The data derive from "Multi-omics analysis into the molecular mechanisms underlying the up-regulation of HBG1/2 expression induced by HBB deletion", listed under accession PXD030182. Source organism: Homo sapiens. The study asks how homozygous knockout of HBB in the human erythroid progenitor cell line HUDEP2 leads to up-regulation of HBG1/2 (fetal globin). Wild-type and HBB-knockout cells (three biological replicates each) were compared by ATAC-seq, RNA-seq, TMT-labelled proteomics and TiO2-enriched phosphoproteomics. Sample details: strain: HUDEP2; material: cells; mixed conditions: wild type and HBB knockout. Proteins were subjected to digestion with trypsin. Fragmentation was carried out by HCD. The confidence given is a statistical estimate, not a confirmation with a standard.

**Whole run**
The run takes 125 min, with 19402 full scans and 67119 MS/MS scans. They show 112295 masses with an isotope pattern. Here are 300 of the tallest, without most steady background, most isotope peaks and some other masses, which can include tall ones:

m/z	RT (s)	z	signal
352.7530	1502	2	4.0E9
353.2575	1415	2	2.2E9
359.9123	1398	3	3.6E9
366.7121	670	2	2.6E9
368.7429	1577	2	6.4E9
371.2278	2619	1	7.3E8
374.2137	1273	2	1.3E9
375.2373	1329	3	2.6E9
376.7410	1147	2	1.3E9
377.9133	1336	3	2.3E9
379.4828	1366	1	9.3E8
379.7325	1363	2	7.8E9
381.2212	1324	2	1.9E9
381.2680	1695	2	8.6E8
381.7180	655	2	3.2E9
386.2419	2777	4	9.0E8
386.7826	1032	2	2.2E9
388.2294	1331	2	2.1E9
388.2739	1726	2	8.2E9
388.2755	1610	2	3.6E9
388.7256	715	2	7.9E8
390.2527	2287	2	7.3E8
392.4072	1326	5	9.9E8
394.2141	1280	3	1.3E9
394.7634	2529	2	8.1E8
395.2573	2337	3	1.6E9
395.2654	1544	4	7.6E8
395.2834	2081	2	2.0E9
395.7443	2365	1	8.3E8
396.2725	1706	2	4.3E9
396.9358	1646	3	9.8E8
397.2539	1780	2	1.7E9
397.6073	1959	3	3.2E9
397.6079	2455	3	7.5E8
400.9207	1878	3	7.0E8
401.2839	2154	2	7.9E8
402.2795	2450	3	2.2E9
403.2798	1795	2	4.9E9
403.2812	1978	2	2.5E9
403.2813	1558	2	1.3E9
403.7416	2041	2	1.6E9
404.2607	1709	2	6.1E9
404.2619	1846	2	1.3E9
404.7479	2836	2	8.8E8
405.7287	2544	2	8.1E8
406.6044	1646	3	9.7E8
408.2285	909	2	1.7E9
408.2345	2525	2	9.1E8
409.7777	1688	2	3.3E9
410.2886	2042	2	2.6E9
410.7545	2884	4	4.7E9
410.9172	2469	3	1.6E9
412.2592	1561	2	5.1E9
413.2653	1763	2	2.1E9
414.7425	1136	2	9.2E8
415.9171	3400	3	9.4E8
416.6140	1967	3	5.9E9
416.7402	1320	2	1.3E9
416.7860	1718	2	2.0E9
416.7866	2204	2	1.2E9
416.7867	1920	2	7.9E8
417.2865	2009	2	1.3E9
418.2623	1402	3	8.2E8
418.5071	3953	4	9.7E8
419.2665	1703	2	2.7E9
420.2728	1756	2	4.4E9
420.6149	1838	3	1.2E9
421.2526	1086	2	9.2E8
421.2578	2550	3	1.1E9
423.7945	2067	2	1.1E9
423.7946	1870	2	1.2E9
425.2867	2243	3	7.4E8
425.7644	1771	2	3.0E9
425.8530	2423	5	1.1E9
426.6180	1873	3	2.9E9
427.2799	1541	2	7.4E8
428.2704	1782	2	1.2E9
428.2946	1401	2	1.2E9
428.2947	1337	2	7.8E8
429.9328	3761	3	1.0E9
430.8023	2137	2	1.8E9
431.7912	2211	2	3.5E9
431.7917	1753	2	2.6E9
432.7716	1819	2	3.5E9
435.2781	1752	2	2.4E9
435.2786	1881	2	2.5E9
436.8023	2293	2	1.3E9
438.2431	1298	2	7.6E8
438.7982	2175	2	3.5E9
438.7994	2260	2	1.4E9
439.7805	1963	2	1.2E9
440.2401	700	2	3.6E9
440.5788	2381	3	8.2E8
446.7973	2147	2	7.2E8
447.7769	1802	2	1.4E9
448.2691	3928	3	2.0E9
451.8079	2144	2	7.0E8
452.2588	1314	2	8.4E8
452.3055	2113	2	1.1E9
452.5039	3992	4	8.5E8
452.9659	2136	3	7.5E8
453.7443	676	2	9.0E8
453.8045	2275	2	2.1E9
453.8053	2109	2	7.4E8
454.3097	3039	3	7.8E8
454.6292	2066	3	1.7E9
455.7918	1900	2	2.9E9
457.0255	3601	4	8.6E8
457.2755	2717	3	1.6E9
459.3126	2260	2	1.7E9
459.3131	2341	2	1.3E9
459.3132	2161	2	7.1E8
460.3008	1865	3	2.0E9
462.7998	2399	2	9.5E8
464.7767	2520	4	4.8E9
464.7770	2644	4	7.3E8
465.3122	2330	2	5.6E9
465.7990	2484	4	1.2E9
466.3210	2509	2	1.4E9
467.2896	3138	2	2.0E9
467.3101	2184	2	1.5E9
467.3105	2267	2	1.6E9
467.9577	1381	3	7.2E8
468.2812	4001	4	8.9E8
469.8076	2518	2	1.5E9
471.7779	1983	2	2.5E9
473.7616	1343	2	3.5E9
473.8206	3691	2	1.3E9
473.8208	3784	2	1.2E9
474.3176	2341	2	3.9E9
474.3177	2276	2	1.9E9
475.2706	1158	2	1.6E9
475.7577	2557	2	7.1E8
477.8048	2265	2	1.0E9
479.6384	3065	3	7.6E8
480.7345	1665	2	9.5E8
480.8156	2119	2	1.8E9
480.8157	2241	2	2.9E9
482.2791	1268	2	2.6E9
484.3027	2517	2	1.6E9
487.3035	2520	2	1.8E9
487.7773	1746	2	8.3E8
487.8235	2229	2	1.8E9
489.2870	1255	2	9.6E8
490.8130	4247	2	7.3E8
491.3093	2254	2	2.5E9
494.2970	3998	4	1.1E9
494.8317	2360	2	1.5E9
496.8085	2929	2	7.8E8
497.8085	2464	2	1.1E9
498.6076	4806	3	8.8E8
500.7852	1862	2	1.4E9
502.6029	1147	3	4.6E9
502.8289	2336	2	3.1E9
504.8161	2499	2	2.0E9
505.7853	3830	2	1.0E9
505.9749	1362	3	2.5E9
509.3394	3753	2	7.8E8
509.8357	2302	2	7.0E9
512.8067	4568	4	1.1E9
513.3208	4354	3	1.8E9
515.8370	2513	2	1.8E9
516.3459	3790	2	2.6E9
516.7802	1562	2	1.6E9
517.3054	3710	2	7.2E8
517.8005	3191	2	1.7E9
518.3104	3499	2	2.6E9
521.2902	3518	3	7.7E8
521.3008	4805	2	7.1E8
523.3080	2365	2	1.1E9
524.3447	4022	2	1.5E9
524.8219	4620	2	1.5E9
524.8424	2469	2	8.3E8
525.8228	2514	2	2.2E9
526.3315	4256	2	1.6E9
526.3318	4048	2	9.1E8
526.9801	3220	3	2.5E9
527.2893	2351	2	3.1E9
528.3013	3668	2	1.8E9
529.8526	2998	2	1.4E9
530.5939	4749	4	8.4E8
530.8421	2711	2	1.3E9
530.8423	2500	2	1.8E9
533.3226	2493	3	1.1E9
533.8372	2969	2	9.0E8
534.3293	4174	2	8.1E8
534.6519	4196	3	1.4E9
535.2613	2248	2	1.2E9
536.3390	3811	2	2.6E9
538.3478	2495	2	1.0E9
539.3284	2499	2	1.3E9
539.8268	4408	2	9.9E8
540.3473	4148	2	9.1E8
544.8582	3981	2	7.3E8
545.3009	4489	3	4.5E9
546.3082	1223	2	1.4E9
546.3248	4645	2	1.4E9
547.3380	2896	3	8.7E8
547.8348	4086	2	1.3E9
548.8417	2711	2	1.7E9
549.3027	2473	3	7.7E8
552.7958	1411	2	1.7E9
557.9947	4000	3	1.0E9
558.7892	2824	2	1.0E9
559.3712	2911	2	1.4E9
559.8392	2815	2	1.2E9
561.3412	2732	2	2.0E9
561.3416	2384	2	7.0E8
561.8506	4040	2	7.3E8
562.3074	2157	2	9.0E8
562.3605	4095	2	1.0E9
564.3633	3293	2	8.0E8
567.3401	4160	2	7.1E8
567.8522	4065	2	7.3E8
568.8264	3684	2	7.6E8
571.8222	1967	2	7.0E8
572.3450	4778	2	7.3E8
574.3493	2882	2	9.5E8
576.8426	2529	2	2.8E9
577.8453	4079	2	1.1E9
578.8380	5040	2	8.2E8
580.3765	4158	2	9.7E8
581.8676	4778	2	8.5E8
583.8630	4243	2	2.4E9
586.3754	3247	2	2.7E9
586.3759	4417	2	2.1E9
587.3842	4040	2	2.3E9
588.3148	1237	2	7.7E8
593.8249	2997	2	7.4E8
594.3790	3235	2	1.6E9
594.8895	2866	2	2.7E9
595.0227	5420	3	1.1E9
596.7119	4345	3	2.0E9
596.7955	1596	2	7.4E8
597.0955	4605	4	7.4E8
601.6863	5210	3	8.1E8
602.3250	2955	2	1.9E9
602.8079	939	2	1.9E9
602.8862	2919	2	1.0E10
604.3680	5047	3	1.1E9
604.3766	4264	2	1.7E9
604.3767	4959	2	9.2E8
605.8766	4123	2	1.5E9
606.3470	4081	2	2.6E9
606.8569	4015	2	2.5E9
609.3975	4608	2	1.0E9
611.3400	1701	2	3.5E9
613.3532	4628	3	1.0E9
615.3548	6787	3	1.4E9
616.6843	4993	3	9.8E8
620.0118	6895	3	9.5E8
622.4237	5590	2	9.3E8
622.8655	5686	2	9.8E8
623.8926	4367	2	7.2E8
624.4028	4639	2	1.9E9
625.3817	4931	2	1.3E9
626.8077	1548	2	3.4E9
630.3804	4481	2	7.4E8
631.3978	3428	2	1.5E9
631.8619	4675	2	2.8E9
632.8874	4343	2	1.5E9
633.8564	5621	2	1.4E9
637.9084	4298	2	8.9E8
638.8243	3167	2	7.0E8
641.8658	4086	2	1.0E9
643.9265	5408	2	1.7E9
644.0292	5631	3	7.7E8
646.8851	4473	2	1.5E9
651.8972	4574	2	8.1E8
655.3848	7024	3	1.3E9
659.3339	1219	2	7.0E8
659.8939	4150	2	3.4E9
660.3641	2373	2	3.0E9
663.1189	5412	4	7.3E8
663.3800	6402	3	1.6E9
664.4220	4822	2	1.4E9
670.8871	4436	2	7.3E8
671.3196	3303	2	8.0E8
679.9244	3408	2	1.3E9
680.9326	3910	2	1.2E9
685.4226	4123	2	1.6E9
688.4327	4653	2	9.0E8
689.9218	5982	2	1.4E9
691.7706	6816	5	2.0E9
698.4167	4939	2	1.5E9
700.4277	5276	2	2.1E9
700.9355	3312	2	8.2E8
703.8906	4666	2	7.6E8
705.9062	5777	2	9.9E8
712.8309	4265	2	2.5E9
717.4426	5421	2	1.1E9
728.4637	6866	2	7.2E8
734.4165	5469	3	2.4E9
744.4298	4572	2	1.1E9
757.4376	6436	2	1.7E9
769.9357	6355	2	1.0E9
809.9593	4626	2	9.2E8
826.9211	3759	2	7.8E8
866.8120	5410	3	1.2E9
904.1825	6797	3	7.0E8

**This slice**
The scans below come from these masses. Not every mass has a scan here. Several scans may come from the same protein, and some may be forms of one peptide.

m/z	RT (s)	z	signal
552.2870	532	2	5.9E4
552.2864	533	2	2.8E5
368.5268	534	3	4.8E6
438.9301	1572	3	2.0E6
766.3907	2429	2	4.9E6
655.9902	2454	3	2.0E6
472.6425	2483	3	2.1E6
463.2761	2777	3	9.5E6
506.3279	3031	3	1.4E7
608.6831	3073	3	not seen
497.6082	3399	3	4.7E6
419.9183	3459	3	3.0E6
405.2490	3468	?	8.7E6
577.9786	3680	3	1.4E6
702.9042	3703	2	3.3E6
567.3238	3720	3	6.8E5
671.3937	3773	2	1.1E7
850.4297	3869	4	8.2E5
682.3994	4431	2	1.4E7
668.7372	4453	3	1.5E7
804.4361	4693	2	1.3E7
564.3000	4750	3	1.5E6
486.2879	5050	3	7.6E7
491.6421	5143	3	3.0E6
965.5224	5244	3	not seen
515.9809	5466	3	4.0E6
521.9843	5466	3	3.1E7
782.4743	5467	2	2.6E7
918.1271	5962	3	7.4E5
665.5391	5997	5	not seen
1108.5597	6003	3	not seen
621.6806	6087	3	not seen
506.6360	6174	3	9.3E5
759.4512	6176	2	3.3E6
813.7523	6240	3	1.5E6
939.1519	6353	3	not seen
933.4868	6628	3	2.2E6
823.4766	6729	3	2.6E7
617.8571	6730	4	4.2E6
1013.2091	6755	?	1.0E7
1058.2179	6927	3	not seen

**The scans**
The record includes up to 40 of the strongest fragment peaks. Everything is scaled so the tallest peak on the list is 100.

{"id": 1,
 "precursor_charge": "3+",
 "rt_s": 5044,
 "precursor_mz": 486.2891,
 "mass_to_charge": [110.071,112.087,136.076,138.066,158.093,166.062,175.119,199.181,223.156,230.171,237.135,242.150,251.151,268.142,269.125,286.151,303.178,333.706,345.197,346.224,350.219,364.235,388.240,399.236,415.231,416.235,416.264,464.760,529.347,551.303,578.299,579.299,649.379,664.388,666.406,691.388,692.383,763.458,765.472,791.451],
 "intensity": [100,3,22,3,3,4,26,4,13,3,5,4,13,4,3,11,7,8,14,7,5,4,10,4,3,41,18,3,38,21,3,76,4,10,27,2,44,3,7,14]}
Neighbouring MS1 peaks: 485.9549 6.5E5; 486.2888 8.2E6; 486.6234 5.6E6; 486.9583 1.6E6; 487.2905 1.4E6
Proposed peptide: (tmt)-DAYLVHLIQR (almost certain)
Protein: Probable ATP-dependent RNA helicase DDX49 (DDX49, Q9Y6V7)
Identified fragments:
110.071  imm(H)
112.087  imm(R-NH3)
136.076  imm(Y)
158.093  y_1-NH3
175.119  y_1
223.156  int HL-CO
230.171  tag ion
237.135  int VH
242.150  int IQ
251.151  int HL
286.151  y_2-NH3
303.178  y_2
333.706  y_5++
345.197  b_1
350.219  int LVH
364.235  int HLI
388.240  a_2
399.236  y_3-NH3
416.235  b_2
416.264  y_3
464.760  b_6++
529.347  y_4
551.303  a_3
579.299  b_3
649.379  y_5-NH3
664.388  a_4
666.406  y_5
692.383  b_4
763.458  a_5
765.472  y_6
791.451  b_5

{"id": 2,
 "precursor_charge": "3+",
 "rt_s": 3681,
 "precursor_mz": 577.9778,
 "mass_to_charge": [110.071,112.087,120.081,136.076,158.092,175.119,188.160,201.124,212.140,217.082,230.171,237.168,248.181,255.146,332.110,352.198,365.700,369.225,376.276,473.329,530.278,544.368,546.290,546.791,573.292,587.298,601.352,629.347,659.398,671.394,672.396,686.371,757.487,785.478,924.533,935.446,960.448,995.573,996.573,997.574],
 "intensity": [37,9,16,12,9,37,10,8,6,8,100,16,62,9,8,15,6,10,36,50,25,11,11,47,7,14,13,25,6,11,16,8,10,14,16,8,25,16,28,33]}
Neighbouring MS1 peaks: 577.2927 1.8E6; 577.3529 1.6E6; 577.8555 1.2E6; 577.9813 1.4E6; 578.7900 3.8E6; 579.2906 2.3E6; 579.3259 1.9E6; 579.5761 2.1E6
Proposed peptide: (tmt)-ENGVTDDLDAPK(tmt) (almost certain)
Protein: ATP-dependent RNA helicase DDX50 (DDX50, Q9BQ39)
Identified fragments:
230.171  tag ion
237.168  y_2++
332.110  int TDD
376.276  y_1
473.329  y_2
530.278  b_3
544.368  y_3
601.352  a_4
629.347  b_4
659.398  y_4
960.448  b_7

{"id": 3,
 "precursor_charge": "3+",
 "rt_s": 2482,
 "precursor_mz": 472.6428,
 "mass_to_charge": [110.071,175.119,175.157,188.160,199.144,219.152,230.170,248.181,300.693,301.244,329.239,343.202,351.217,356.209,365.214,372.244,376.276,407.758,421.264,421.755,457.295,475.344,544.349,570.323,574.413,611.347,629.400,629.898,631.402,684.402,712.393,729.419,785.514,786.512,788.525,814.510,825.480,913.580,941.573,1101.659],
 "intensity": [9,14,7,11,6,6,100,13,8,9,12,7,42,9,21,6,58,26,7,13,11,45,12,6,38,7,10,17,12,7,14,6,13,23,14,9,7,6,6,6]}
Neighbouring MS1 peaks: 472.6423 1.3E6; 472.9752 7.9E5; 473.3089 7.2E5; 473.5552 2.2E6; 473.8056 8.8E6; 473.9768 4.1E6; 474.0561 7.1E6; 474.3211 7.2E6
Proposed peptide: (tmt)-RQNTIVVK(tmt) (almost certain)
Protein: Protein BANP (BANP, Q8N9N5)
Identified fragments:
230.170  tag ion
356.209  b_4-H2O++
365.214  b_4++
376.276  y_1
421.755  b_5++
475.344  y_2
574.413  y_3
611.347  b_3-NH3
712.393  b_4-NH3
729.419  b_4
825.480  b_5-NH3
913.580  a_6
941.573  b_6

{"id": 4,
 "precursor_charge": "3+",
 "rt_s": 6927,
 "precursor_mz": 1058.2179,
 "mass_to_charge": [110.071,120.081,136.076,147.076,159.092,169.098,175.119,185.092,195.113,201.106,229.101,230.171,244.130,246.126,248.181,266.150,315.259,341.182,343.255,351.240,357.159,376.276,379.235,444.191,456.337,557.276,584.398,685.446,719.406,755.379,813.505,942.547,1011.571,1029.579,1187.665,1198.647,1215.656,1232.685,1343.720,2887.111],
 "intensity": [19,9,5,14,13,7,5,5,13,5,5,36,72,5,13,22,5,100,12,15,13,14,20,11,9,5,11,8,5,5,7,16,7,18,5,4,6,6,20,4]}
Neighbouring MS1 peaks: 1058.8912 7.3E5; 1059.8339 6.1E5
Proposed peptide: (tmt)-ILQTQESWQPMQPTPSMQLPPALPPQ (almost certain)
Protein: Interferon regulatory factor 6 (IRF6, O14896)
Identified fragments:
147.076  y_1
159.092  imm(W)
169.098  int PA
185.092  int PS
195.113  int PP
201.106  int PM-CO
229.101  int PM
230.171  tag ion
244.130  y_2
266.150  int PPA
315.259  a_1
341.182  y_3
343.255  b_1
357.159  int QPM
379.235  int LPPA
444.191  int PSMQ
456.337  b_2
557.276  int PSMQL
584.398  b_3
685.446  b_4
719.406  y_7
813.505  b_5
942.547  b_6
1011.571  b_7-H2O
1029.579  b_7
1187.665  a_8
1215.656  b_8
1343.720  b_9

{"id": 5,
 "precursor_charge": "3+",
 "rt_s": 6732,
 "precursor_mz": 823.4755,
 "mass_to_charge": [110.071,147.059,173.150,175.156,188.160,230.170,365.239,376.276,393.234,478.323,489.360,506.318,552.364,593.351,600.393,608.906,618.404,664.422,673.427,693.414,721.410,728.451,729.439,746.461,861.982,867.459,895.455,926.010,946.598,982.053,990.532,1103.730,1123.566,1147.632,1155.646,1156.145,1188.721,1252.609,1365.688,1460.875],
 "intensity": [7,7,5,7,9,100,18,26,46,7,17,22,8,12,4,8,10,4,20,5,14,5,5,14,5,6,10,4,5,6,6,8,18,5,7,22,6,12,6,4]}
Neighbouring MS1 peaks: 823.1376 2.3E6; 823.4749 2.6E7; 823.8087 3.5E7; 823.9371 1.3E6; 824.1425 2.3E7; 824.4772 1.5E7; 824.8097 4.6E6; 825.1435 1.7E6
Proposed peptide: [+229.1629]-YISQC[+71.0371]IDEIK[+229.1629]QELK[+229.1629] (highly likely)
Protein: AP-3 complex subunit delta-1 (AP3D1, O14617)
Identified fragments:
230.170  tag ion
365.239  a_1
376.276  y_1
393.234  b_1
478.323  a_2
489.360  y_2
506.318  b_2
552.364  y_5++
593.351  b_3
600.393  y_3-H2O
608.906  y_6++
618.404  y_3
664.422  y_7-H2O++
673.427  y_7++
693.414  a_4
721.410  b_4
728.451  y_4-H2O
729.439  y_4-NH3
746.461  y_4
861.982  b_10++
867.459  a_5
895.455  b_5
926.010  b_11++
982.053  y_12++
990.532  b_12++
1103.730  y_5
1123.566  b_7
1252.609  b_8
1365.688  b_9
1460.875  y_8

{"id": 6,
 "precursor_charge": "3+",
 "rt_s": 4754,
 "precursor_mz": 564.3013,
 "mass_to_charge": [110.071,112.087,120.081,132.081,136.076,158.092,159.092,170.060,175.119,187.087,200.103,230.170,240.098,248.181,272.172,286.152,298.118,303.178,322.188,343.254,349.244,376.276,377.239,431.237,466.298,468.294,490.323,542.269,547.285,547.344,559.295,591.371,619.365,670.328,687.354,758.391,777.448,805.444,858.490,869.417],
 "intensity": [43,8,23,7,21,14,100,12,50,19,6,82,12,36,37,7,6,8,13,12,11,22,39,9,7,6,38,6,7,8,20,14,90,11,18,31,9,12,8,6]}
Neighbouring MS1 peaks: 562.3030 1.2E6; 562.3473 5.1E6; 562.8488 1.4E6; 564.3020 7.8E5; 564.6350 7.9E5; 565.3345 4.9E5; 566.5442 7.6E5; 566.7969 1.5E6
Proposed peptide: (tmt)-FLEWQAQQQQR (almost certain)
Protein: Max-binding protein MNT (MNT, Q99583)
Identified fragments:
112.087  imm(R-NH3)
120.081  imm(F)
158.092  y_1-NH3
159.092  imm(W)
175.119  y_1
200.103  int QA
230.170  tag ion
286.152  y_2-NH3
303.178  y_2
349.244  a_1
377.239  b_1
431.237  y_3
490.323  b_2
542.269  y_4-NH3
559.295  y_4
591.371  a_3
619.365  b_3
670.328  y_5-NH3
687.354  y_5
758.391  y_6
777.448  a_4
805.444  b_4
869.417  y_7-NH3

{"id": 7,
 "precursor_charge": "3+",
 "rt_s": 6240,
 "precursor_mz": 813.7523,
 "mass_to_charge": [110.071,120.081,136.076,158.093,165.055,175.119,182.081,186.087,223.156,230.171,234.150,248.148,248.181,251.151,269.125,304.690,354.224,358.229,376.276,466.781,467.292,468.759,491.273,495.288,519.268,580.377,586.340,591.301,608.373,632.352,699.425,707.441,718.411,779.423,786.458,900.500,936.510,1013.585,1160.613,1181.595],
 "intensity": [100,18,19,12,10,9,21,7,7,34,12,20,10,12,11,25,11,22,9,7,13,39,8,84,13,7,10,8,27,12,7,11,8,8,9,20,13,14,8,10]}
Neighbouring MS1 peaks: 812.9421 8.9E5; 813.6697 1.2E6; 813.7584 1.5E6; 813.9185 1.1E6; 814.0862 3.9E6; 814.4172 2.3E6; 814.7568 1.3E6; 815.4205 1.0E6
Proposed peptide: (tmt)-QHIVNDMNPGNLHLFINAY (highly likely)
Protein: Protein NDRG1 (NDRG1, Q92597)
Identified fragments:
110.071  imm(H)
120.081  imm(F)
136.076  imm(Y)
158.093  int NA-CO
182.081  y_1
186.087  int NA
223.156  int HI-CO
230.171  tag ion
248.148  b_2++
251.151  int HI
269.125  int NPG
304.690  b_3++
354.224  b_4++
358.229  b_1
467.292  a_2
468.759  b_6++
495.288  b_2
519.268  int PGNLH
580.377  a_3
591.301  b_8++
608.373  b_3
632.352  int PGNLHL
707.441  b_4
936.510  b_6
1181.595  b_8

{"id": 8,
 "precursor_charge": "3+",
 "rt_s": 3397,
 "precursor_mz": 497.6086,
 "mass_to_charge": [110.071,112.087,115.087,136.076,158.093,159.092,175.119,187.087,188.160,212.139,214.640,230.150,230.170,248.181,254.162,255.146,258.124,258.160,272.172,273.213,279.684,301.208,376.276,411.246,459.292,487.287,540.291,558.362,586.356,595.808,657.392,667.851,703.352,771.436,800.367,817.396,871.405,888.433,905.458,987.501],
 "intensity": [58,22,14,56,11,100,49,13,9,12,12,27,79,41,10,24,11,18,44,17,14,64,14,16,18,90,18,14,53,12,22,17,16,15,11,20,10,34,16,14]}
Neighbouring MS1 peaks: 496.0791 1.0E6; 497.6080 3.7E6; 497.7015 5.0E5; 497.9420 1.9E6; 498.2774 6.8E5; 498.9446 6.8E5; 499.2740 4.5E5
Proposed peptide: (tmt)-AWVANYERPR (almost certain)
Protein: Cryptochrome-2 (CRY2, Q49AN0)
Identified fragments:
112.087  imm(R-NH3)
136.076  imm(Y)
158.093  y_1-NH3
159.092  imm(W)
175.119  y_1
214.640  y_3++
230.170  tag ion
254.162  y_2-H2O
255.146  y_2-NH3
272.172  y_2
273.213  a_1
301.208  b_1
411.246  y_3-NH3
459.292  a_2
487.287  b_2
540.291  y_4-NH3
558.362  a_3
586.356  b_3
595.808  y_9++
657.392  b_4
703.352  y_5-NH3
771.436  b_5
817.396  y_6-NH3
888.433  y_7-NH3
905.458  y_7
987.501  y_8-NH3

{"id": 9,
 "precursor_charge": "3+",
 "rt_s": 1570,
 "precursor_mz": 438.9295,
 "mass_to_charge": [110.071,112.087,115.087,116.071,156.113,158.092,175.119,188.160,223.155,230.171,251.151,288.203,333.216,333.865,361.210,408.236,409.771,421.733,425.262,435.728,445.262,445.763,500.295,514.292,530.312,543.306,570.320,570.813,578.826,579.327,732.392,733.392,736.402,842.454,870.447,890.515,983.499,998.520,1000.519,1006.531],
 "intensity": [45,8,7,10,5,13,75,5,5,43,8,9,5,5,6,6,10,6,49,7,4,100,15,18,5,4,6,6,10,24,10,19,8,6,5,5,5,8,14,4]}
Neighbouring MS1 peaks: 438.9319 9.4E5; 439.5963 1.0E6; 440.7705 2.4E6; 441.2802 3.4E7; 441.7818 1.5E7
Proposed peptide: (tmt)-MK(tmt)GDHLR (almost certain)
Protein: m7GpppX diphosphatase (DCPS, Q96C86)
Identified fragments:
110.071  imm(H)
112.087  imm(R-NH3)
158.092  y_1-NH3
175.119  y_1
223.155  int HL-CO
230.171  tag ion
251.151  int HL
288.203  y_2
333.216  a_1
361.210  b_1
408.236  y_3-NH3
425.262  y_3
445.763  b_4++
514.292  b_5++
530.312  int K(tmt)GD
890.515  b_4

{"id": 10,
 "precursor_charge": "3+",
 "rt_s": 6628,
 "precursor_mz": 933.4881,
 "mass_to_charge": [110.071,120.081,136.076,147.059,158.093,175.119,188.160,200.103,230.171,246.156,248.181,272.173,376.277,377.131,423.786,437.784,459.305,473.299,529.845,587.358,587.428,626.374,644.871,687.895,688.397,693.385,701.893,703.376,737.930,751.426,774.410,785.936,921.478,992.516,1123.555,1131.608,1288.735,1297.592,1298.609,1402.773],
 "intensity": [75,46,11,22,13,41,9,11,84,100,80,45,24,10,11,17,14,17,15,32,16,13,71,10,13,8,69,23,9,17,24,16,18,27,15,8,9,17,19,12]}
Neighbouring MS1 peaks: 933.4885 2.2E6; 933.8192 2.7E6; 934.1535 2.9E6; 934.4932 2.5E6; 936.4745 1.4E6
Proposed peptide: [+229.1629]-K[+229.1629]IC[+71.0371]ALDDNVC[+71.0371]MAFAGLTADAR (highly likely)
Protein: Proteasome subunit alpha type-7 (PSMA7, O14818)
Identified fragments:
120.081  imm(F)
158.093  y_1-NH3
175.119  y_1
230.171  tag ion
246.156  y_2
377.131  int C[+71.0371]MA
437.784  b_3++
473.299  b_4++
529.845  b_5++
587.358  b_6++
587.428  b_1
644.871  b_7++
693.385  b_8-NH3++
701.893  b_8++
703.376  y_7
751.426  b_9++
774.410  y_8
921.478  y_9
992.516  y_10
1123.555  y_11
1288.735  b_7
1297.592  y_12
1402.773  b_8

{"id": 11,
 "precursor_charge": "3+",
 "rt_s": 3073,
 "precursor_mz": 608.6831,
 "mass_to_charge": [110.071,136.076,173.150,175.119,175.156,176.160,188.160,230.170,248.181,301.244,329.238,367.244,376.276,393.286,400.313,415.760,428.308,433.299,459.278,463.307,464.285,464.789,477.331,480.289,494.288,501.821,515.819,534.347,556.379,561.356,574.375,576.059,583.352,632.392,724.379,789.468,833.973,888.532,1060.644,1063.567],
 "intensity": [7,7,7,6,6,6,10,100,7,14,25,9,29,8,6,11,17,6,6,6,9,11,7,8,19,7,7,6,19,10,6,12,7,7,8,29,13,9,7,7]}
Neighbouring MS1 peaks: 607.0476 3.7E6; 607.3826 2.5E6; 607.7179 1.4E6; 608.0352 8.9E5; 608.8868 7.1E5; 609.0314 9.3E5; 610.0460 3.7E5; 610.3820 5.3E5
Proposed peptide: [+229.1629]-K[+229.1629]C[+71.0371]PELSC[+71.0371]SK[+229.1629] (highly likely)
Protein: Cysteine-rich motor neuron 1 protein (CRIM1, Q9NZV1)
Identified fragments:
230.170  tag ion
376.276  y_1
463.307  y_2
494.288  b_4++
724.379  y_4
1063.567  y_7

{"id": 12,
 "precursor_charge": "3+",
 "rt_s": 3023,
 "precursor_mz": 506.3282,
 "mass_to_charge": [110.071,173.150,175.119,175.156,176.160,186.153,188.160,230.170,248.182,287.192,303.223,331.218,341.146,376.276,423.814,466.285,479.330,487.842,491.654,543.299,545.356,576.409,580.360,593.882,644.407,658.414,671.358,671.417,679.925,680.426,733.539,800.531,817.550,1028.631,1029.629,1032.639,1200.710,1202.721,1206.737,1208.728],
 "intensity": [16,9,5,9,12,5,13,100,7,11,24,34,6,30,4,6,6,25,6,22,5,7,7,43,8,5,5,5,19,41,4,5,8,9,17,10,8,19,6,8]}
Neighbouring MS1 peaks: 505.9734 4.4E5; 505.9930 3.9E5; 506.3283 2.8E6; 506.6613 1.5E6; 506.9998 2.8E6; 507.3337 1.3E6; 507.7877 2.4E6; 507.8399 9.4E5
Proposed peptide: (tmt)-TPDQLK(tmt)K(tmt) (almost certain)
Protein: Sister chromatid cohesion protein DCC1 (DSCC1, Q9BVC3)
Identified fragments:
230.170  tag ion
303.223  a_1
331.218  b_1
341.146  int PDQ
376.276  y_1
423.814  y_3++
479.330  y_4-NH3++
487.842  y_4++
543.299  b_3
545.356  y_5++
593.882  y_6++
671.358  b_4
733.539  y_2

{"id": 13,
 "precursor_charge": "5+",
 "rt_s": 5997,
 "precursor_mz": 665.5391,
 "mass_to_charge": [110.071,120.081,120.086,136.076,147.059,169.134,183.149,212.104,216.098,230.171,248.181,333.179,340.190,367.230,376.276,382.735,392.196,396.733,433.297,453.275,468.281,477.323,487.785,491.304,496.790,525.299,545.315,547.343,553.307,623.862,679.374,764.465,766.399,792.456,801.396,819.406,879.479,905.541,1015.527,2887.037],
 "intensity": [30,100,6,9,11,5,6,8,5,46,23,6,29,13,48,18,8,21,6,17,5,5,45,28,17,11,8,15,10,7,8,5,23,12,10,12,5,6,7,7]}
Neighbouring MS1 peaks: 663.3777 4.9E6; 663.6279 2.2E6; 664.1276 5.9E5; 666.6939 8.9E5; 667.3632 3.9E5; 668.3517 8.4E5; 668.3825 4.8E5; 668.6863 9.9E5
Proposed peptide: [+229.1629]-HTGPGLLSMANSGPNTNGSQFFLTC[+71.0371]DK[+229.1629] (highly likely)
Protein: Peptidyl-prolyl cis-trans isomerase E (PPIE, Q9UNP9)
Identified fragments:
110.071  imm(H)
120.081  imm(F)
212.104  int PN
216.098  int NT
230.171  tag ion
333.179  y_3++
340.190  b_5++
367.230  b_1
376.276  y_1
396.733  b_6++
453.275  b_7++
468.281  b_2
487.785  b_8-H2O++
491.304  y_2
496.790  b_8++
525.299  b_3
553.307  b_9-H2O++
679.374  b_5
764.465  a_6
766.399  y_4
792.456  b_6
879.479  y_5
905.541  b_7

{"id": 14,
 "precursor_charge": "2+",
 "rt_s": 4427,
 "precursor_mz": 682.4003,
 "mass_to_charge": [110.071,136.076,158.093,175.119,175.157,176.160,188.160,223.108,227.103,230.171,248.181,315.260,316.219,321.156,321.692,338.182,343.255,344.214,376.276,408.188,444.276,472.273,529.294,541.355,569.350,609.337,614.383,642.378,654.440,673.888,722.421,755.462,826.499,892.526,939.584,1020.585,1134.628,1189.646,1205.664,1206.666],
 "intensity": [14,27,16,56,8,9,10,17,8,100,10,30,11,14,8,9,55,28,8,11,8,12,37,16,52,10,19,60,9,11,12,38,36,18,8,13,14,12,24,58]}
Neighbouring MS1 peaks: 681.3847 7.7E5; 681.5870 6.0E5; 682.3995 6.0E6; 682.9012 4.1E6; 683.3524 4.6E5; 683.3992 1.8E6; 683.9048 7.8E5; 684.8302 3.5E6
Proposed peptide: (tmt)-NQGIIALSYR (almost certain)
Protein: Non-structural maintenance of chromosomes element 4 homolog A (NSMCE4A, Q9NXX6)
Identified fragments:
136.076  imm(Y)
158.093  y_1-NH3
175.119  y_1
230.171  tag ion
316.219  a_1
321.156  y_2-NH3
338.182  y_2
344.214  b_1
408.188  y_3-NH3
444.276  a_2
472.273  b_2
529.294  b_3
609.337  y_5
614.383  a_4
642.378  b_4
673.888  prec-NH3++
722.421  y_6
755.462  b_5
826.499  b_6
892.526  y_8
939.584  b_7
1020.585  y_9

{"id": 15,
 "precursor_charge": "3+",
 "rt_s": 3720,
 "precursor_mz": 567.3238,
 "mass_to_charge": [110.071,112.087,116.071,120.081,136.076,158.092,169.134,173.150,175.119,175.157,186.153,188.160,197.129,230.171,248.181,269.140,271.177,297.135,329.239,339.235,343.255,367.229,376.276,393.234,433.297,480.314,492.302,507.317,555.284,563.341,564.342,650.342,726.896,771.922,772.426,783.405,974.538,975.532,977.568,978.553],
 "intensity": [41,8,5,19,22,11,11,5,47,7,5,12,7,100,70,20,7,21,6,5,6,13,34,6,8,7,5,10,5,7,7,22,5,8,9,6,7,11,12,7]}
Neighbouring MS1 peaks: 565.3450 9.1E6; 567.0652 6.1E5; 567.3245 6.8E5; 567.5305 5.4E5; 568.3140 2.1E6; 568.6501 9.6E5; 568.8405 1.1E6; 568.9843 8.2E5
Proposed peptide: not identified

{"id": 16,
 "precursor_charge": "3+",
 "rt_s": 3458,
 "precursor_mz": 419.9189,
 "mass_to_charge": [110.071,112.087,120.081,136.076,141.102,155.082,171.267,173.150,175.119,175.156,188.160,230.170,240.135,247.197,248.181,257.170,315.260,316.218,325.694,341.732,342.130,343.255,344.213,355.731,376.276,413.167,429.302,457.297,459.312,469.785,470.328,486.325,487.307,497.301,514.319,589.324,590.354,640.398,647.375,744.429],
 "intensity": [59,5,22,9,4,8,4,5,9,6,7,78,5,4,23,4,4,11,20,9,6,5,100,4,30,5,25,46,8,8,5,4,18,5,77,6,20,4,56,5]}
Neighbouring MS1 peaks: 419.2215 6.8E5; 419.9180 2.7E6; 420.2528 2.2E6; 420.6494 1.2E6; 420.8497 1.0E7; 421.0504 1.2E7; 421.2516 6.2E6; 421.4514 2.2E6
Proposed peptide: (tmt)-NLGPGMT(-h2o)K(tmt) (highly likely)
Protein: Vinculin (VCL, P18206)
Identified fragments:
155.082  int GP
230.170  tag ion
316.218  a_1
344.213  b_1
376.276  y_1
429.302  a_2
457.297  b_2
459.312  y_2
486.325  a_3
514.319  b_3
590.354  y_3
647.375  y_4
744.429  y_5

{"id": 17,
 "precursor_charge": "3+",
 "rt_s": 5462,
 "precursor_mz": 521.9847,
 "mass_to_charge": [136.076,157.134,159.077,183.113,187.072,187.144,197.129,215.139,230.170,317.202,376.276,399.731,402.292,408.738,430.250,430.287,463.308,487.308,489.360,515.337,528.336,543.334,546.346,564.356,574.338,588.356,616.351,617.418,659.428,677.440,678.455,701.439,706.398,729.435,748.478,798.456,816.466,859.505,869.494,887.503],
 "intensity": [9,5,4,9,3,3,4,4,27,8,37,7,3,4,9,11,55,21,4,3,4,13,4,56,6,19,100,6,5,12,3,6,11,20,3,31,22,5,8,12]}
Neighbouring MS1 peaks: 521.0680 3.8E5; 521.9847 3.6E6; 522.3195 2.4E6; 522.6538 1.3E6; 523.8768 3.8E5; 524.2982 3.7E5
Proposed peptide: (tmt)-SLGEISALTSK(tmt) (almost certain)
Protein: Vinculin (VCL, P18206)
Identified fragments:
159.077  int SA
187.072  int GE
187.144  int LT-CO
197.129  int LT-H2O
215.139  int LT
230.170  tag ion
317.202  b_1
376.276  y_1
402.292  a_2
430.287  b_2
463.308  y_2
487.308  b_3
546.346  y_3-H2O
564.356  y_3
588.356  a_4
616.351  b_4
659.428  y_4-H2O
677.440  y_4
701.439  a_5
729.435  b_5
748.478  y_5
798.456  b_6-H2O
816.466  b_6
859.505  a_7
869.494  b_7-H2O
887.503  b_7

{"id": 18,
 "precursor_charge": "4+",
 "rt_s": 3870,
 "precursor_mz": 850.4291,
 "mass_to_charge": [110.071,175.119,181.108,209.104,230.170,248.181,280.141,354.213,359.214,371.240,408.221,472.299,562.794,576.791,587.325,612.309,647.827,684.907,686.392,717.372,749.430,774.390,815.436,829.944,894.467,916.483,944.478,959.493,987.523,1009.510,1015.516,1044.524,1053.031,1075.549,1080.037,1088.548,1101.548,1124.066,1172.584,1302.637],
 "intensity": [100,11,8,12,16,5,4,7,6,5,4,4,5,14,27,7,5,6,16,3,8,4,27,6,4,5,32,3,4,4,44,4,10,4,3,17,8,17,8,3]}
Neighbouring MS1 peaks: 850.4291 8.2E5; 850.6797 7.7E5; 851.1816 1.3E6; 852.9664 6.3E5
Proposed peptide: [+229.1629]-ELDVEEAHAASTEEK[+229.1629]EAGVGNGTC[+71.0371]APVR (highly likely)
Protein: m7GpppX diphosphatase (DCPS, Q96C86)
Identified fragments:
110.071  imm(H)
175.119  y_1
181.108  int AH-CO
209.104  int AH
230.170  tag ion
280.141  int AHA
354.213  y_3-NH3
359.214  b_1
371.240  y_3
472.299  b_2
576.791  b_8++
587.325  b_3
612.309  b_9++
647.827  b_10++
686.392  b_4
717.372  y_6
774.390  y_7
815.436  b_5
829.944  y_14++
894.467  y_15++
916.483  a_6
944.478  b_6
987.523  a_7
1009.510  y_17++
1015.516  b_7
1044.524  y_10
1053.031  y_18++
1080.037  y_19-NH3++
1088.548  y_19++
1101.548  y_11
1124.066  y_20++
1172.584  y_12

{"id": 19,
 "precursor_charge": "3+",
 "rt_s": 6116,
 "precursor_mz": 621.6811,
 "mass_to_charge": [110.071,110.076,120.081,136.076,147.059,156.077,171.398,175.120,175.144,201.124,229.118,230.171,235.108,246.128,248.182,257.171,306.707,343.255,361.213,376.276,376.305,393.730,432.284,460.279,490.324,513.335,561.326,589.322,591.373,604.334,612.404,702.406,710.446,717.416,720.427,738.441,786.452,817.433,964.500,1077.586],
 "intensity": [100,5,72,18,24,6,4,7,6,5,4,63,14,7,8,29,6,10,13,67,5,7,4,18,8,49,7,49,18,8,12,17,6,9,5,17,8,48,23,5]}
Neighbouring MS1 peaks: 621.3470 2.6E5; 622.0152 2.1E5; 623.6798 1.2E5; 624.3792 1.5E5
Proposed peptide: [+229.1629]-MVEIN[+0.9840]FLC[+71.0371]VHK[+229.1629] (highly likely)
Protein: Glycylpeptide N-tetradecanoyltransferase 1 (NMT1, P30419) (or a close relative)
Identified fragments:
110.071  imm(H)
120.081  imm(F)
201.124  int VE-CO
229.118  int VE
230.171  tag ion
257.171  y_2++
306.707  y_3++
361.213  b_1
376.276  y_1
393.730  y_4++
432.284  a_2
460.279  b_2
513.335  y_2
561.326  a_3
589.322  b_3
612.404  y_3
702.406  b_4
786.452  y_4
817.433  b_5
964.500  b_6
1077.586  b_7

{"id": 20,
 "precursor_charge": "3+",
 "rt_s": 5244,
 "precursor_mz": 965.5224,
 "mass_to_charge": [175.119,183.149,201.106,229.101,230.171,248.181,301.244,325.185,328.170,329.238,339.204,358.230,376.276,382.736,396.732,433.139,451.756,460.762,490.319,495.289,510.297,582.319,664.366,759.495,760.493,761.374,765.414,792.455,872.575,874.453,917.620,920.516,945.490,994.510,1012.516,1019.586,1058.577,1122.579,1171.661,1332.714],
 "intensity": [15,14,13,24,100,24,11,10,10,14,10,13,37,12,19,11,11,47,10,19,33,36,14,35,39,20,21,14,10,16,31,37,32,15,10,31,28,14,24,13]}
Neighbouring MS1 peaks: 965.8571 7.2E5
Proposed peptide: [+229.1629]-QHSPIQVPMVAGSPLGATQTC[+71.0371]NK[+229.1629] via the M+1 peak (highly likely)
Protein: Protein BANP (BANP, Q8N9N5)
Identified fragments:
201.106  int PM-CO
229.101  int PM
230.171  tag ion
325.185  int QVP
328.170  int VPM
339.204  int PIQ
358.230  b_1
376.276  y_1
396.732  b_5++
451.756  b_6-H2O++
460.762  b_6++
490.319  y_2
495.289  b_2
510.297  b_7++
582.319  b_3
664.366  y_3
765.414  y_4
792.455  b_5
920.516  b_6
1019.586  b_7
1122.579  y_8
1332.714  y_10

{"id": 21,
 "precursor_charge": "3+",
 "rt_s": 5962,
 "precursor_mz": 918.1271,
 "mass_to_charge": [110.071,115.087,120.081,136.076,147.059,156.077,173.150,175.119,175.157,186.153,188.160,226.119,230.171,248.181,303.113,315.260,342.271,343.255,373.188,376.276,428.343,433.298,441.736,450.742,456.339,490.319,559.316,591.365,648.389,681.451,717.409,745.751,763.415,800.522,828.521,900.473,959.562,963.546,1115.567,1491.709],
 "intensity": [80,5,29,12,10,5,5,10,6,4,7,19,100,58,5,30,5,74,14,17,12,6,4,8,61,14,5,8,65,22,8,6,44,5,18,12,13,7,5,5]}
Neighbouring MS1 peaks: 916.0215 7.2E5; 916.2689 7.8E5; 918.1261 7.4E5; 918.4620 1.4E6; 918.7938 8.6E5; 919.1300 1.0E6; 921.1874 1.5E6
Proposed peptide: [+229.1629]-IIPQFMC[+71.0371]QGGDFTNHN[+0.9840]GTGGK[+229.1629] (highly likely)
Protein: Peptidyl-prolyl cis-trans isomerase E (PPIE, Q9UNP9)
Identified fragments:
110.071  imm(H)
120.081  imm(F)
226.119  int PQ
230.171  tag ion
303.113  int C[+71.0371]Q
315.260  a_1
343.255  b_1
373.188  int PQF
376.276  y_1
428.343  a_2
433.298  y_2
441.736  y_7-H2O++
450.742  y_7++
456.339  b_2
490.319  y_3
591.365  y_4
648.389  y_5
681.451  b_4
763.415  y_6
800.522  a_5
828.521  b_5
900.473  y_7
959.562  b_6
1115.567  y_9
1491.709  y_13

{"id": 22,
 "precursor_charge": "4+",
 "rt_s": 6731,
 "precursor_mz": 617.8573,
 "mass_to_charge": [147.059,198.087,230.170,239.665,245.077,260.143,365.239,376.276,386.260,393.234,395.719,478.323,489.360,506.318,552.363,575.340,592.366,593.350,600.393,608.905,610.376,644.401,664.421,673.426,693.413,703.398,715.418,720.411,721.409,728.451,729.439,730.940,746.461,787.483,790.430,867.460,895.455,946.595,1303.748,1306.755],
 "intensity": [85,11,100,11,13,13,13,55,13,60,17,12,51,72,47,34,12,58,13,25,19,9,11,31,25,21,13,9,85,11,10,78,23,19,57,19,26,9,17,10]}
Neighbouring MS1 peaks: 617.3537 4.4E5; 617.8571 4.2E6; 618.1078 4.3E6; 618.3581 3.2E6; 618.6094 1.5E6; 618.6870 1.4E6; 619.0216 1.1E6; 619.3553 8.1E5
Same neutral mass as scan 5, at another charge and at about the same time. Shared peaks include scan 5's b_4, b_5, y_1, y_2, y_4, y_5++, y_6++ and y_7++.
Proposed peptide: [+229.1629]-YISQC[+71.0371]IDEIK[+229.1629]QELK[+229.1629] (highly likely)
Protein: AP-3 complex subunit delta-1 (AP3D1, O14617)
Identified fragments:
230.170  tag ion
245.077  int DE
365.239  a_1
376.276  y_1
393.234  b_1
478.323  a_2
489.360  y_2
506.318  b_2
552.363  y_5++
575.340  b_3-H2O
593.350  b_3
600.393  y_3-H2O
608.905  y_6++
664.421  y_7-H2O++
673.426  y_7++
693.413  a_4
703.398  b_4-H2O
715.418  int DEIK[+229.1629]
721.409  b_4
728.451  y_4-H2O
729.439  y_4-NH3
730.940  y_8++
746.461  y_4
787.483  y_9++
867.460  a_5
895.455  b_5

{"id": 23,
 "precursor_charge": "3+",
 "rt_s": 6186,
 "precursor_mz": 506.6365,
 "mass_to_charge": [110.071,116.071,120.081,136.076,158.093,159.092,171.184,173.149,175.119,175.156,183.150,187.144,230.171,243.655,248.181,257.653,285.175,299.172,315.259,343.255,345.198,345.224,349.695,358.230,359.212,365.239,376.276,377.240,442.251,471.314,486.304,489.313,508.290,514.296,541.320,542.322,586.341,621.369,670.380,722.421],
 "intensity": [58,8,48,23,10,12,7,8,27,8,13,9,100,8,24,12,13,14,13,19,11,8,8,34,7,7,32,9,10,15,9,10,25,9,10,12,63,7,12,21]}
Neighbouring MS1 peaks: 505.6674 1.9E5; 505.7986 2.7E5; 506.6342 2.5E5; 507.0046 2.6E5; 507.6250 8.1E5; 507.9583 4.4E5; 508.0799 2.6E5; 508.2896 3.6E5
Proposed peptide: (tmt)-QLDPLTIYGIR (almost certain)
Protein: Protein BANP (BANP, Q8N9N5)
Identified fragments:
136.076  imm(Y)
158.093  y_1-NH3
175.119  y_1
230.171  tag ion
345.224  y_3
358.230  b_1
471.314  b_2
508.290  y_4
586.341  b_3
621.369  y_5
722.421  y_6

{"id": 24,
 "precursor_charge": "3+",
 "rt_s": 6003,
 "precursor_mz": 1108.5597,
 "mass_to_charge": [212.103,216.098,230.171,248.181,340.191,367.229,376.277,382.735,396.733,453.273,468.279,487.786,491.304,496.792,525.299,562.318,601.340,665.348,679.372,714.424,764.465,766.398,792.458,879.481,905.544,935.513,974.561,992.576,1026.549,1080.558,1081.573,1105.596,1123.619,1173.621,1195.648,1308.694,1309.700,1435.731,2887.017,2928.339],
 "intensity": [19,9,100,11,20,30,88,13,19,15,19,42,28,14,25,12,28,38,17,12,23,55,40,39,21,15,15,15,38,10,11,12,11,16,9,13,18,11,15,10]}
Same neutral mass as scan 13, at another charge and at about the same time. Recurring here: scan 13's b_6++, b_7, b_7++, b_8++, y_1, y_2, y_4 and y_5.
Proposed peptide: [+229.1629]-HTGPGLLSMANSGPNTNGSQFFLTC[+71.0371]DK[+229.1629] (highly likely)
Protein: Peptidyl-prolyl cis-trans isomerase E (PPIE, Q9UNP9)
Identified fragments:
212.103  int PN
216.098  int NT
230.171  tag ion
340.191  b_5++
367.229  b_1
376.277  y_1
396.733  b_6++
453.273  b_7++
468.279  b_2
487.786  b_8-H2O++
491.304  y_2
496.792  b_8++
525.299  b_3
562.318  b_9++
665.348  y_3
679.372  b_5
764.465  a_6
766.398  y_4
792.458  b_6
879.481  y_5
905.544  b_7
974.561  b_8-H2O
992.576  b_8
1026.549  y_6
1105.596  b_9-H2O
1123.619  b_9
1173.621  y_7
1308.694  b_11
1309.700  b_11 isotope
1435.731  b_13-NH3

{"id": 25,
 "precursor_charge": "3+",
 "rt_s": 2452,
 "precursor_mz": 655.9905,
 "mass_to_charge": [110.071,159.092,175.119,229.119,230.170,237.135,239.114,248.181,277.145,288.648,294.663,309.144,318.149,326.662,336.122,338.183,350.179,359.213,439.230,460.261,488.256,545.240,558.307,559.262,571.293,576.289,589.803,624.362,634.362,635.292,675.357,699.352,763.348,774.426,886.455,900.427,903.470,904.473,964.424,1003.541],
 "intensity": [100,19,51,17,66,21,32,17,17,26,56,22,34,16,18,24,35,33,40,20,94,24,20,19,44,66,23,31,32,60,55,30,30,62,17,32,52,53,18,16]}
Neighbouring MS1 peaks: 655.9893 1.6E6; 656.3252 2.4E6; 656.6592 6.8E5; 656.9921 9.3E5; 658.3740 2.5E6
Proposed peptide: (tmt)-EEM(ox)QSNVEVVHTYR (almost certain)
Protein: Protein NDRG1 (NDRG1, Q92597)
Identified fragments:
110.071  imm(H)
175.119  y_1
229.119  int VE
230.170  tag ion
237.135  int VH
239.114  int HT
288.648  y_4++
338.183  y_2
359.213  b_1
439.230  y_3
460.261  a_2
488.256  b_2
559.262  y_4-NH3
571.293  b_3-CH4SO
576.289  y_4
635.292  b_3
675.357  y_5
699.352  b_4-CH4SO
763.348  b_4
774.426  y_6
900.427  b_6-CH4SO
903.470  y_7
904.473  y_7 isotope
964.424  b_6

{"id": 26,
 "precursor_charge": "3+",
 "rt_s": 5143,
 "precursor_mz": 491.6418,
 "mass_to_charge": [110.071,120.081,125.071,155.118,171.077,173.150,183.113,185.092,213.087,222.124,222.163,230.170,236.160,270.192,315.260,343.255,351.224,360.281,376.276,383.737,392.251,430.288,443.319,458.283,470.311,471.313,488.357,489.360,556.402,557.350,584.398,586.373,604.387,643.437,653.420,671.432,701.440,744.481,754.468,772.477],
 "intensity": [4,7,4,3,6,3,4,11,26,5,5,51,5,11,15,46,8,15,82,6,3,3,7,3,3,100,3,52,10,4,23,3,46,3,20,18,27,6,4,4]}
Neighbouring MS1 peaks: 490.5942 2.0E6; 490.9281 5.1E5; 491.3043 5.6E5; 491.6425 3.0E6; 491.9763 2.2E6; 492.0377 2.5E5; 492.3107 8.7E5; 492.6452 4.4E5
Proposed peptide: (tmt)-LQISTPDIK(tmt) (almost certain)
Protein: Interferon regulatory factor 6 (IRF6, O14896)
Identified fragments:
185.092  int PD-CO
213.087  int PD
230.170  tag ion
315.260  a_1
343.255  b_1
351.224  y_4++
376.276  y_1
443.319  a_2
471.313  b_2
489.360  y_2
556.402  a_3
584.398  b_3
586.373  y_3-H2O
604.387  y_3
643.437  a_4
653.420  b_4-H2O
671.432  b_4
701.440  y_4
744.481  a_5
754.468  b_5-H2O
772.477  b_5

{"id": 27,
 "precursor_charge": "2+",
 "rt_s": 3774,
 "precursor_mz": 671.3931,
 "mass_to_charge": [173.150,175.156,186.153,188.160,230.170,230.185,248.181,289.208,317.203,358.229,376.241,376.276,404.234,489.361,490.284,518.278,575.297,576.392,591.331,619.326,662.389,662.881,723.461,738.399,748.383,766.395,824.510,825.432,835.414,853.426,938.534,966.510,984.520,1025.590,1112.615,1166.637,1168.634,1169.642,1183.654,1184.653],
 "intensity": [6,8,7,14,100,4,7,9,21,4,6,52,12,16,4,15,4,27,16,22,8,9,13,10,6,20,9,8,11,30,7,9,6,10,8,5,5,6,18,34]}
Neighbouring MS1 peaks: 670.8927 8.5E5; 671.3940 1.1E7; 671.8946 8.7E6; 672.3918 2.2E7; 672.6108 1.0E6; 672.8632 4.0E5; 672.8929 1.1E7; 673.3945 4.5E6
Proposed peptide: (tmt)-SSNTFSIK(tmt) (almost certain)
Protein: Probable ATP-dependent RNA helicase DDX49 (DDX49, Q9Y6V7)
Identified fragments:
230.170  tag ion
289.208  a_1
317.203  b_1
376.241  a_2
376.276  y_1
404.234  b_2
489.361  y_2
490.284  a_3
518.278  b_3
576.392  y_3
591.331  a_4
619.326  b_4
662.389  prec-H2O++
662.881  prec-NH3++
723.461  y_4
738.399  a_5
748.383  b_5-H2O
766.395  b_5
824.510  y_5
825.432  a_6
835.414  b_6-H2O
853.426  b_6
966.510  b_7
1025.590  y_7

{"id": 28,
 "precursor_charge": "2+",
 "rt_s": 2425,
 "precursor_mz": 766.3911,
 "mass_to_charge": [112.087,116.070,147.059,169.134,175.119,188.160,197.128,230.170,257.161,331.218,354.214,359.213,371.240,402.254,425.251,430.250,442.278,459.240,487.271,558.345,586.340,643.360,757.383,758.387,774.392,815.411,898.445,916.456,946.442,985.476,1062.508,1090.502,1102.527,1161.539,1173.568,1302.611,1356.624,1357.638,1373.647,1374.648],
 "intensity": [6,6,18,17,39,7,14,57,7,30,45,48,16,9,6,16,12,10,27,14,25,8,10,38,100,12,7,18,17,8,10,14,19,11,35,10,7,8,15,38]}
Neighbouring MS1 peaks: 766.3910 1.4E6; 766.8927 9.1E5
Relative to scan 18, this peptide measures about 1866.92 Da lighter. The peaks in common include that scan's b_1, y_1, y_3 and y_7.
Proposed peptide: [+229.1629]-EAGVGN[+0.9840]GTC[+71.0371]APVR (highly likely)
Protein: m7GpppX diphosphatase (DCPS, Q96C86)
Identified fragments:
112.087  imm(R-NH3)
169.134  int PV-CO
175.119  y_1
197.128  int PV
230.170  tag ion
257.161  y_2-NH3
331.218  a_1
354.214  y_3-NH3
359.213  b_1
371.240  y_3
402.254  a_2
425.251  y_4-NH3
430.250  b_2
442.278  y_4
487.271  b_3
558.345  a_4
586.340  b_4
643.360  b_5
757.383  prec-H2O++
758.387  b_6
774.392  y_7
815.411  b_7
898.445  b_8-H2O
916.456  b_8
946.442  y_9
1062.508  a_9
1090.502  b_9
1102.527  y_11
1161.539  b_10
1173.568  y_12

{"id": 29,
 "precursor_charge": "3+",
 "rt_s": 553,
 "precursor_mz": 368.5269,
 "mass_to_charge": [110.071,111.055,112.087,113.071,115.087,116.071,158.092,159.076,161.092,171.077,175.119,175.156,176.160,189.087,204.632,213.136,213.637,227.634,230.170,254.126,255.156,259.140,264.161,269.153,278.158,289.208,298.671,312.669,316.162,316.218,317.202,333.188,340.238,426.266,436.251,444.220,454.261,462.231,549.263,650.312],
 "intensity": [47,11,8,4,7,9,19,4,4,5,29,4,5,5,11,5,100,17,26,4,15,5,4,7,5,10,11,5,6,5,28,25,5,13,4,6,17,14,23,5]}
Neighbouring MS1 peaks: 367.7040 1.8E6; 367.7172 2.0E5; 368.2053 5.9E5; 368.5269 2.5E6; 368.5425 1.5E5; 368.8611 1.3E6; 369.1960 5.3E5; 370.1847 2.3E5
Proposed peptide: (tmt)-SHTSEGTR (almost certain)
Protein: Protein NDRG1 (NDRG1, Q92597)
Identified fragments:
110.071  imm(H)
112.087  imm(R-NH3)
158.092  y_1-NH3
159.076  int GT
161.092  int TS-CO
171.077  int TS-H2O
175.119  y_1
189.087  int TS
227.634  b_2++
230.170  tag ion
259.140  y_2-NH3
269.153  b_3-H2O++
278.158  b_3++
289.208  a_1
312.669  b_4-H2O++
316.162  y_3-NH3
317.202  b_1
333.188  y_3
426.266  a_2
436.251  b_2-H2O
444.220  y_4-H2O
454.261  b_2
462.231  y_4
549.263  y_5
650.312  y_6

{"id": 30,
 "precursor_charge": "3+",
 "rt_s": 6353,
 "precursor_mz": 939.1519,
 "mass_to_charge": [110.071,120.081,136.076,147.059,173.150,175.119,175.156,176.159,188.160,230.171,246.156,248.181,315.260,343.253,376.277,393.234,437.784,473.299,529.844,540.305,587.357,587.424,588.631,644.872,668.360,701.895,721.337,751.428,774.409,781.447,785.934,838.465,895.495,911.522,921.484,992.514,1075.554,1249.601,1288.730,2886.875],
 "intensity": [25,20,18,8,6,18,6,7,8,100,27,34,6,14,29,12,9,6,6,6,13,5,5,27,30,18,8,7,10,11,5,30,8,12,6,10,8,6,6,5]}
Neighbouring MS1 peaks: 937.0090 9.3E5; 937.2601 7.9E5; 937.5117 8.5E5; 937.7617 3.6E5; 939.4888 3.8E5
Proposed peptide: [+229.1629]-K[+229.1629]IC[+71.0371]ALDDNVC[+71.0371]M[+15.9949]AFAGLTADAR via the M+1 peak (highly likely)
Protein: Proteasome subunit alpha type-7 (PSMA7, O14818)
Identified fragments:
120.081  imm(F)
175.119  y_1
230.171  tag ion
246.156  y_2
437.784  b_3++
473.299  b_4++
529.844  b_5++
587.357  b_6++
587.424  b_1
644.872  b_7++
701.895  b_8++
751.428  b_9++
774.409  y_8
921.484  y_9
992.514  y_10
1075.554  y_11-CH4SO
1249.601  y_12-CH4SO
1288.730  b_7

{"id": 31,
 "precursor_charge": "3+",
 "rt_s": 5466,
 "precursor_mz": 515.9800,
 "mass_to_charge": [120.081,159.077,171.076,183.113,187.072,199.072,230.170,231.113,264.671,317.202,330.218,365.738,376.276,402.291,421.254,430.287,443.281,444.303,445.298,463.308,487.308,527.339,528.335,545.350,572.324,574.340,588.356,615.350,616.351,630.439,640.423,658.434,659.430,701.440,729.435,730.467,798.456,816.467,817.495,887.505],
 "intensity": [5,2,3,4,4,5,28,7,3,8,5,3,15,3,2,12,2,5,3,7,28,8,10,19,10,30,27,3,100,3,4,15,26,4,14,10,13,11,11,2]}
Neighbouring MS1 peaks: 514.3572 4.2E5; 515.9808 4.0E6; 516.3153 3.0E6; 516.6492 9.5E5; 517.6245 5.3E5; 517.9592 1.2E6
Against scan 17, this peptide measures about 18.01 Da lighter. Shared peaks include that scan's b_2, b_3, b_4, b_5, b_6, b_7, y_1 and y_2. Moved by the same mass: that scan's y_4 to 659.430, y_5 to 730.467.
Proposed peptide: (tmt)-SLGEISALT(-h2o)SK(tmt) (highly likely)
Protein: Vinculin (VCL, P18206)
Identified fragments:
159.077  int SA
171.076  int T(-h2o)S
187.072  int GE
230.170  tag ion
264.671  y_3-H2O++
317.202  b_1
330.218  y_4++
365.738  y_5++
376.276  y_1
402.291  a_2
430.287  b_2
445.298  y_2-H2O
463.308  y_2
487.308  b_3
528.335  y_3-H2O
588.356  a_4
616.351  b_4
659.430  y_4
701.440  a_5
729.435  b_5
730.467  y_5
798.456  b_6-H2O
816.467  b_6
817.495  y_6
887.505  b_7

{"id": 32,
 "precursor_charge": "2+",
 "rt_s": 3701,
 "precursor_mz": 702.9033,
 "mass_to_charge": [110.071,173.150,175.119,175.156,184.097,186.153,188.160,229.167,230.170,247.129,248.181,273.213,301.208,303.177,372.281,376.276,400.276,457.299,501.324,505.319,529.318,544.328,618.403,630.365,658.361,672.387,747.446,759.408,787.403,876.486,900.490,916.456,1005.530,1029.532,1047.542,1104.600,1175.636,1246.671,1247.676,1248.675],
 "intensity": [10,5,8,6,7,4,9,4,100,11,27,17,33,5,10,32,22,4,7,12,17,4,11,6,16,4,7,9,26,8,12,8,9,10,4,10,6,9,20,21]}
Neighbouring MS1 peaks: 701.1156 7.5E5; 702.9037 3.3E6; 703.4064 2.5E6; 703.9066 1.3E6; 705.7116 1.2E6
Proposed peptide: (tmt)-AVEEELEK(tmt) (almost certain)
Protein: Sodium channel and clathrin linker 1 (SCLT1, Q96NL6)
Identified fragments:
230.170  tag ion
273.213  a_1
301.208  b_1
372.281  a_2
376.276  y_1
400.276  b_2
501.324  a_3
505.319  y_2
529.318  b_3
618.403  y_3
630.365  a_4
658.361  b_4
747.446  y_4
759.408  a_5
787.403  b_5
876.486  y_5
900.490  b_6
1005.530  y_6
1029.532  b_7
1104.600  y_7

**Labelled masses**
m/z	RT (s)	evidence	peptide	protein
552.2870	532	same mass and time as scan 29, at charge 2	(tmt)-SHTSEGTR	NDRG1
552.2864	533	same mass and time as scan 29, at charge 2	(tmt)-SHTSEGTR	NDRG1
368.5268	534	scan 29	(tmt)-SHTSEGTR	NDRG1
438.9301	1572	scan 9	(tmt)-MK(tmt)GDHLR	DCPS
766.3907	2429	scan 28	[+229.1629]-EAGVGN[+0.9840]GTC[+71.0371]APVR	DCPS
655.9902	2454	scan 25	(tmt)-EEM(ox)QSNVEVVHTYR	NDRG1
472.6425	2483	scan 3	(tmt)-RQNTIVVK(tmt)	BANP
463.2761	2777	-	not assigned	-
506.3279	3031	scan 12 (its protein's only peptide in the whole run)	(tmt)-TPDQLK(tmt)K(tmt)	DSCC1 (rests on one peptide)
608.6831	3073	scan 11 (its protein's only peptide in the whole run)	[+229.1629]-K[+229.1629]C[+71.0371]PELSC[+71.0371]SK[+229.1629]	CRIM1 (rests on one peptide)
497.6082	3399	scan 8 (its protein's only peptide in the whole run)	(tmt)-AWVANYERPR	CRY2 (rests on one peptide)
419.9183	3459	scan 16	(tmt)-NLGPGMT(-h2o)K(tmt)	VCL
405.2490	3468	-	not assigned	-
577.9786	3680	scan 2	(tmt)-ENGVTDDLDAPK(tmt)	DDX50
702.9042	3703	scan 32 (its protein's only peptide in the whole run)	(tmt)-AVEEELEK(tmt)	SCLT1 (rests on one peptide)
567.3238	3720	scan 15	not assigned	-
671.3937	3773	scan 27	(tmt)-SSNTFSIK(tmt)	DDX49
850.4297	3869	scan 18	[+229.1629]-ELDVEEAHAASTEEK[+229.1629]EAGVGNGTC[+71.0371]APVR	DCPS
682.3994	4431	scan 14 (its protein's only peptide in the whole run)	(tmt)-NQGIIALSYR	NSMCE4A (rests on one peptide)
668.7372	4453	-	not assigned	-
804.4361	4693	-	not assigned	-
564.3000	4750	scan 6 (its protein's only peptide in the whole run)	(tmt)-FLEWQAQQQQR	MNT (rests on one peptide)
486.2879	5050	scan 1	(tmt)-DAYLVHLIQR	DDX49
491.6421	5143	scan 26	(tmt)-LQISTPDIK(tmt)	IRF6
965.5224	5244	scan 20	[+229.1629]-QHSPIQVPMVAGSPLGATQTC[+71.0371]NK[+229.1629] via the M+1 peak	BANP
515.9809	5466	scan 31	(tmt)-SLGEISALT(-h2o)SK(tmt)	VCL
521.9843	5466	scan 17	(tmt)-SLGEISALTSK(tmt)	VCL
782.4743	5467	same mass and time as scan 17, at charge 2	(tmt)-SLGEISALTSK(tmt)	VCL
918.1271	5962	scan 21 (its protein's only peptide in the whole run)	[+229.1629]-IIPQFMC[+71.0371]QGGDFTNHN[+0.9840]GTGGK[+229.1629]	PPIE (rests on one peptide)
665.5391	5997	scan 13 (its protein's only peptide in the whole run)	[+229.1629]-HTGPGLLSMANSGPNTNGSQFFLTC[+71.0371]DK[+229.1629]	PPIE (rests on one peptide)
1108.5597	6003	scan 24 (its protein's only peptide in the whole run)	[+229.1629]-HTGPGLLSMANSGPNTNGSQFFLTC[+71.0371]DK[+229.1629]	PPIE (rests on one peptide)
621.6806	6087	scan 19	[+229.1629]-MVEIN[+0.9840]FLC[+71.0371]VHK[+229.1629]	NMT1 (or a close relative)
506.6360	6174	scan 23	(tmt)-QLDPLTIYGIR	BANP
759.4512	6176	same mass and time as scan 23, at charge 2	(tmt)-QLDPLTIYGIR	BANP
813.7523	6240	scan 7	(tmt)-QHIVNDMNPGNLHLFINAY	NDRG1
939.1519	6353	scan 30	[+229.1629]-K[+229.1629]IC[+71.0371]ALDDNVC[+71.0371]M[+15.9949]AFAGLTADAR via the M+1 peak	PSMA7
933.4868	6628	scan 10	[+229.1629]-K[+229.1629]IC[+71.0371]ALDDNVC[+71.0371]MAFAGLTADAR	PSMA7
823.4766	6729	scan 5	[+229.1629]-YISQC[+71.0371]IDEIK[+229.1629]QELK[+229.1629]	AP3D1
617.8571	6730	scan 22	[+229.1629]-YISQC[+71.0371]IDEIK[+229.1629]QELK[+229.1629]	AP3D1
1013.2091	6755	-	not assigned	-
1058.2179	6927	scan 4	(tmt)-ILQTQESWQPMQPTPSMQLPPALPPQ	IRF6

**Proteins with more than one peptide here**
- Scans 1 and 27: 2 peptides of Probable ATP-dependent RNA helicase DDX49 (DDX49, Q9Y6V7). These scans cover residues 137-144 and 232-241 of its 483 residues.
- Scans 3, 20 and 23: 3 peptides of Protein BANP (BANP, Q8N9N5). These scans cover residues 88-110, 158-165 and 280-290 of its 519 residues.
- Scans 4 and 26: 2 peptides of Interferon regulatory factor 6 (IRF6, O14896). These scans cover residues 421-429 and 442-467 of its 467 residues.
- Scans 7, 25 and 29: 3 peptides of Protein NDRG1 (NDRG1, Q92597). These scans cover residues 199-231 and 344-351 of its 394 residues.
- Scans 9, 18 and 28: 3 peptides of m7GpppX diphosphatase (DCPS, Q96C86). These scans cover residues 14-41 and 258-264 of its 337 residues.
- Scans 13, 21 and 24: 2 peptides of Peptidyl-prolyl cis-trans isomerase E (PPIE, Q9UNP9). These scans cover residues 192-212 and 228-254 of its 301 residues.
- Scans 16, 17 and 31: 2 peptides of Vinculin (VCL, P18206). These scans cover residues 163-170 and 434-444 of its 1134 residues.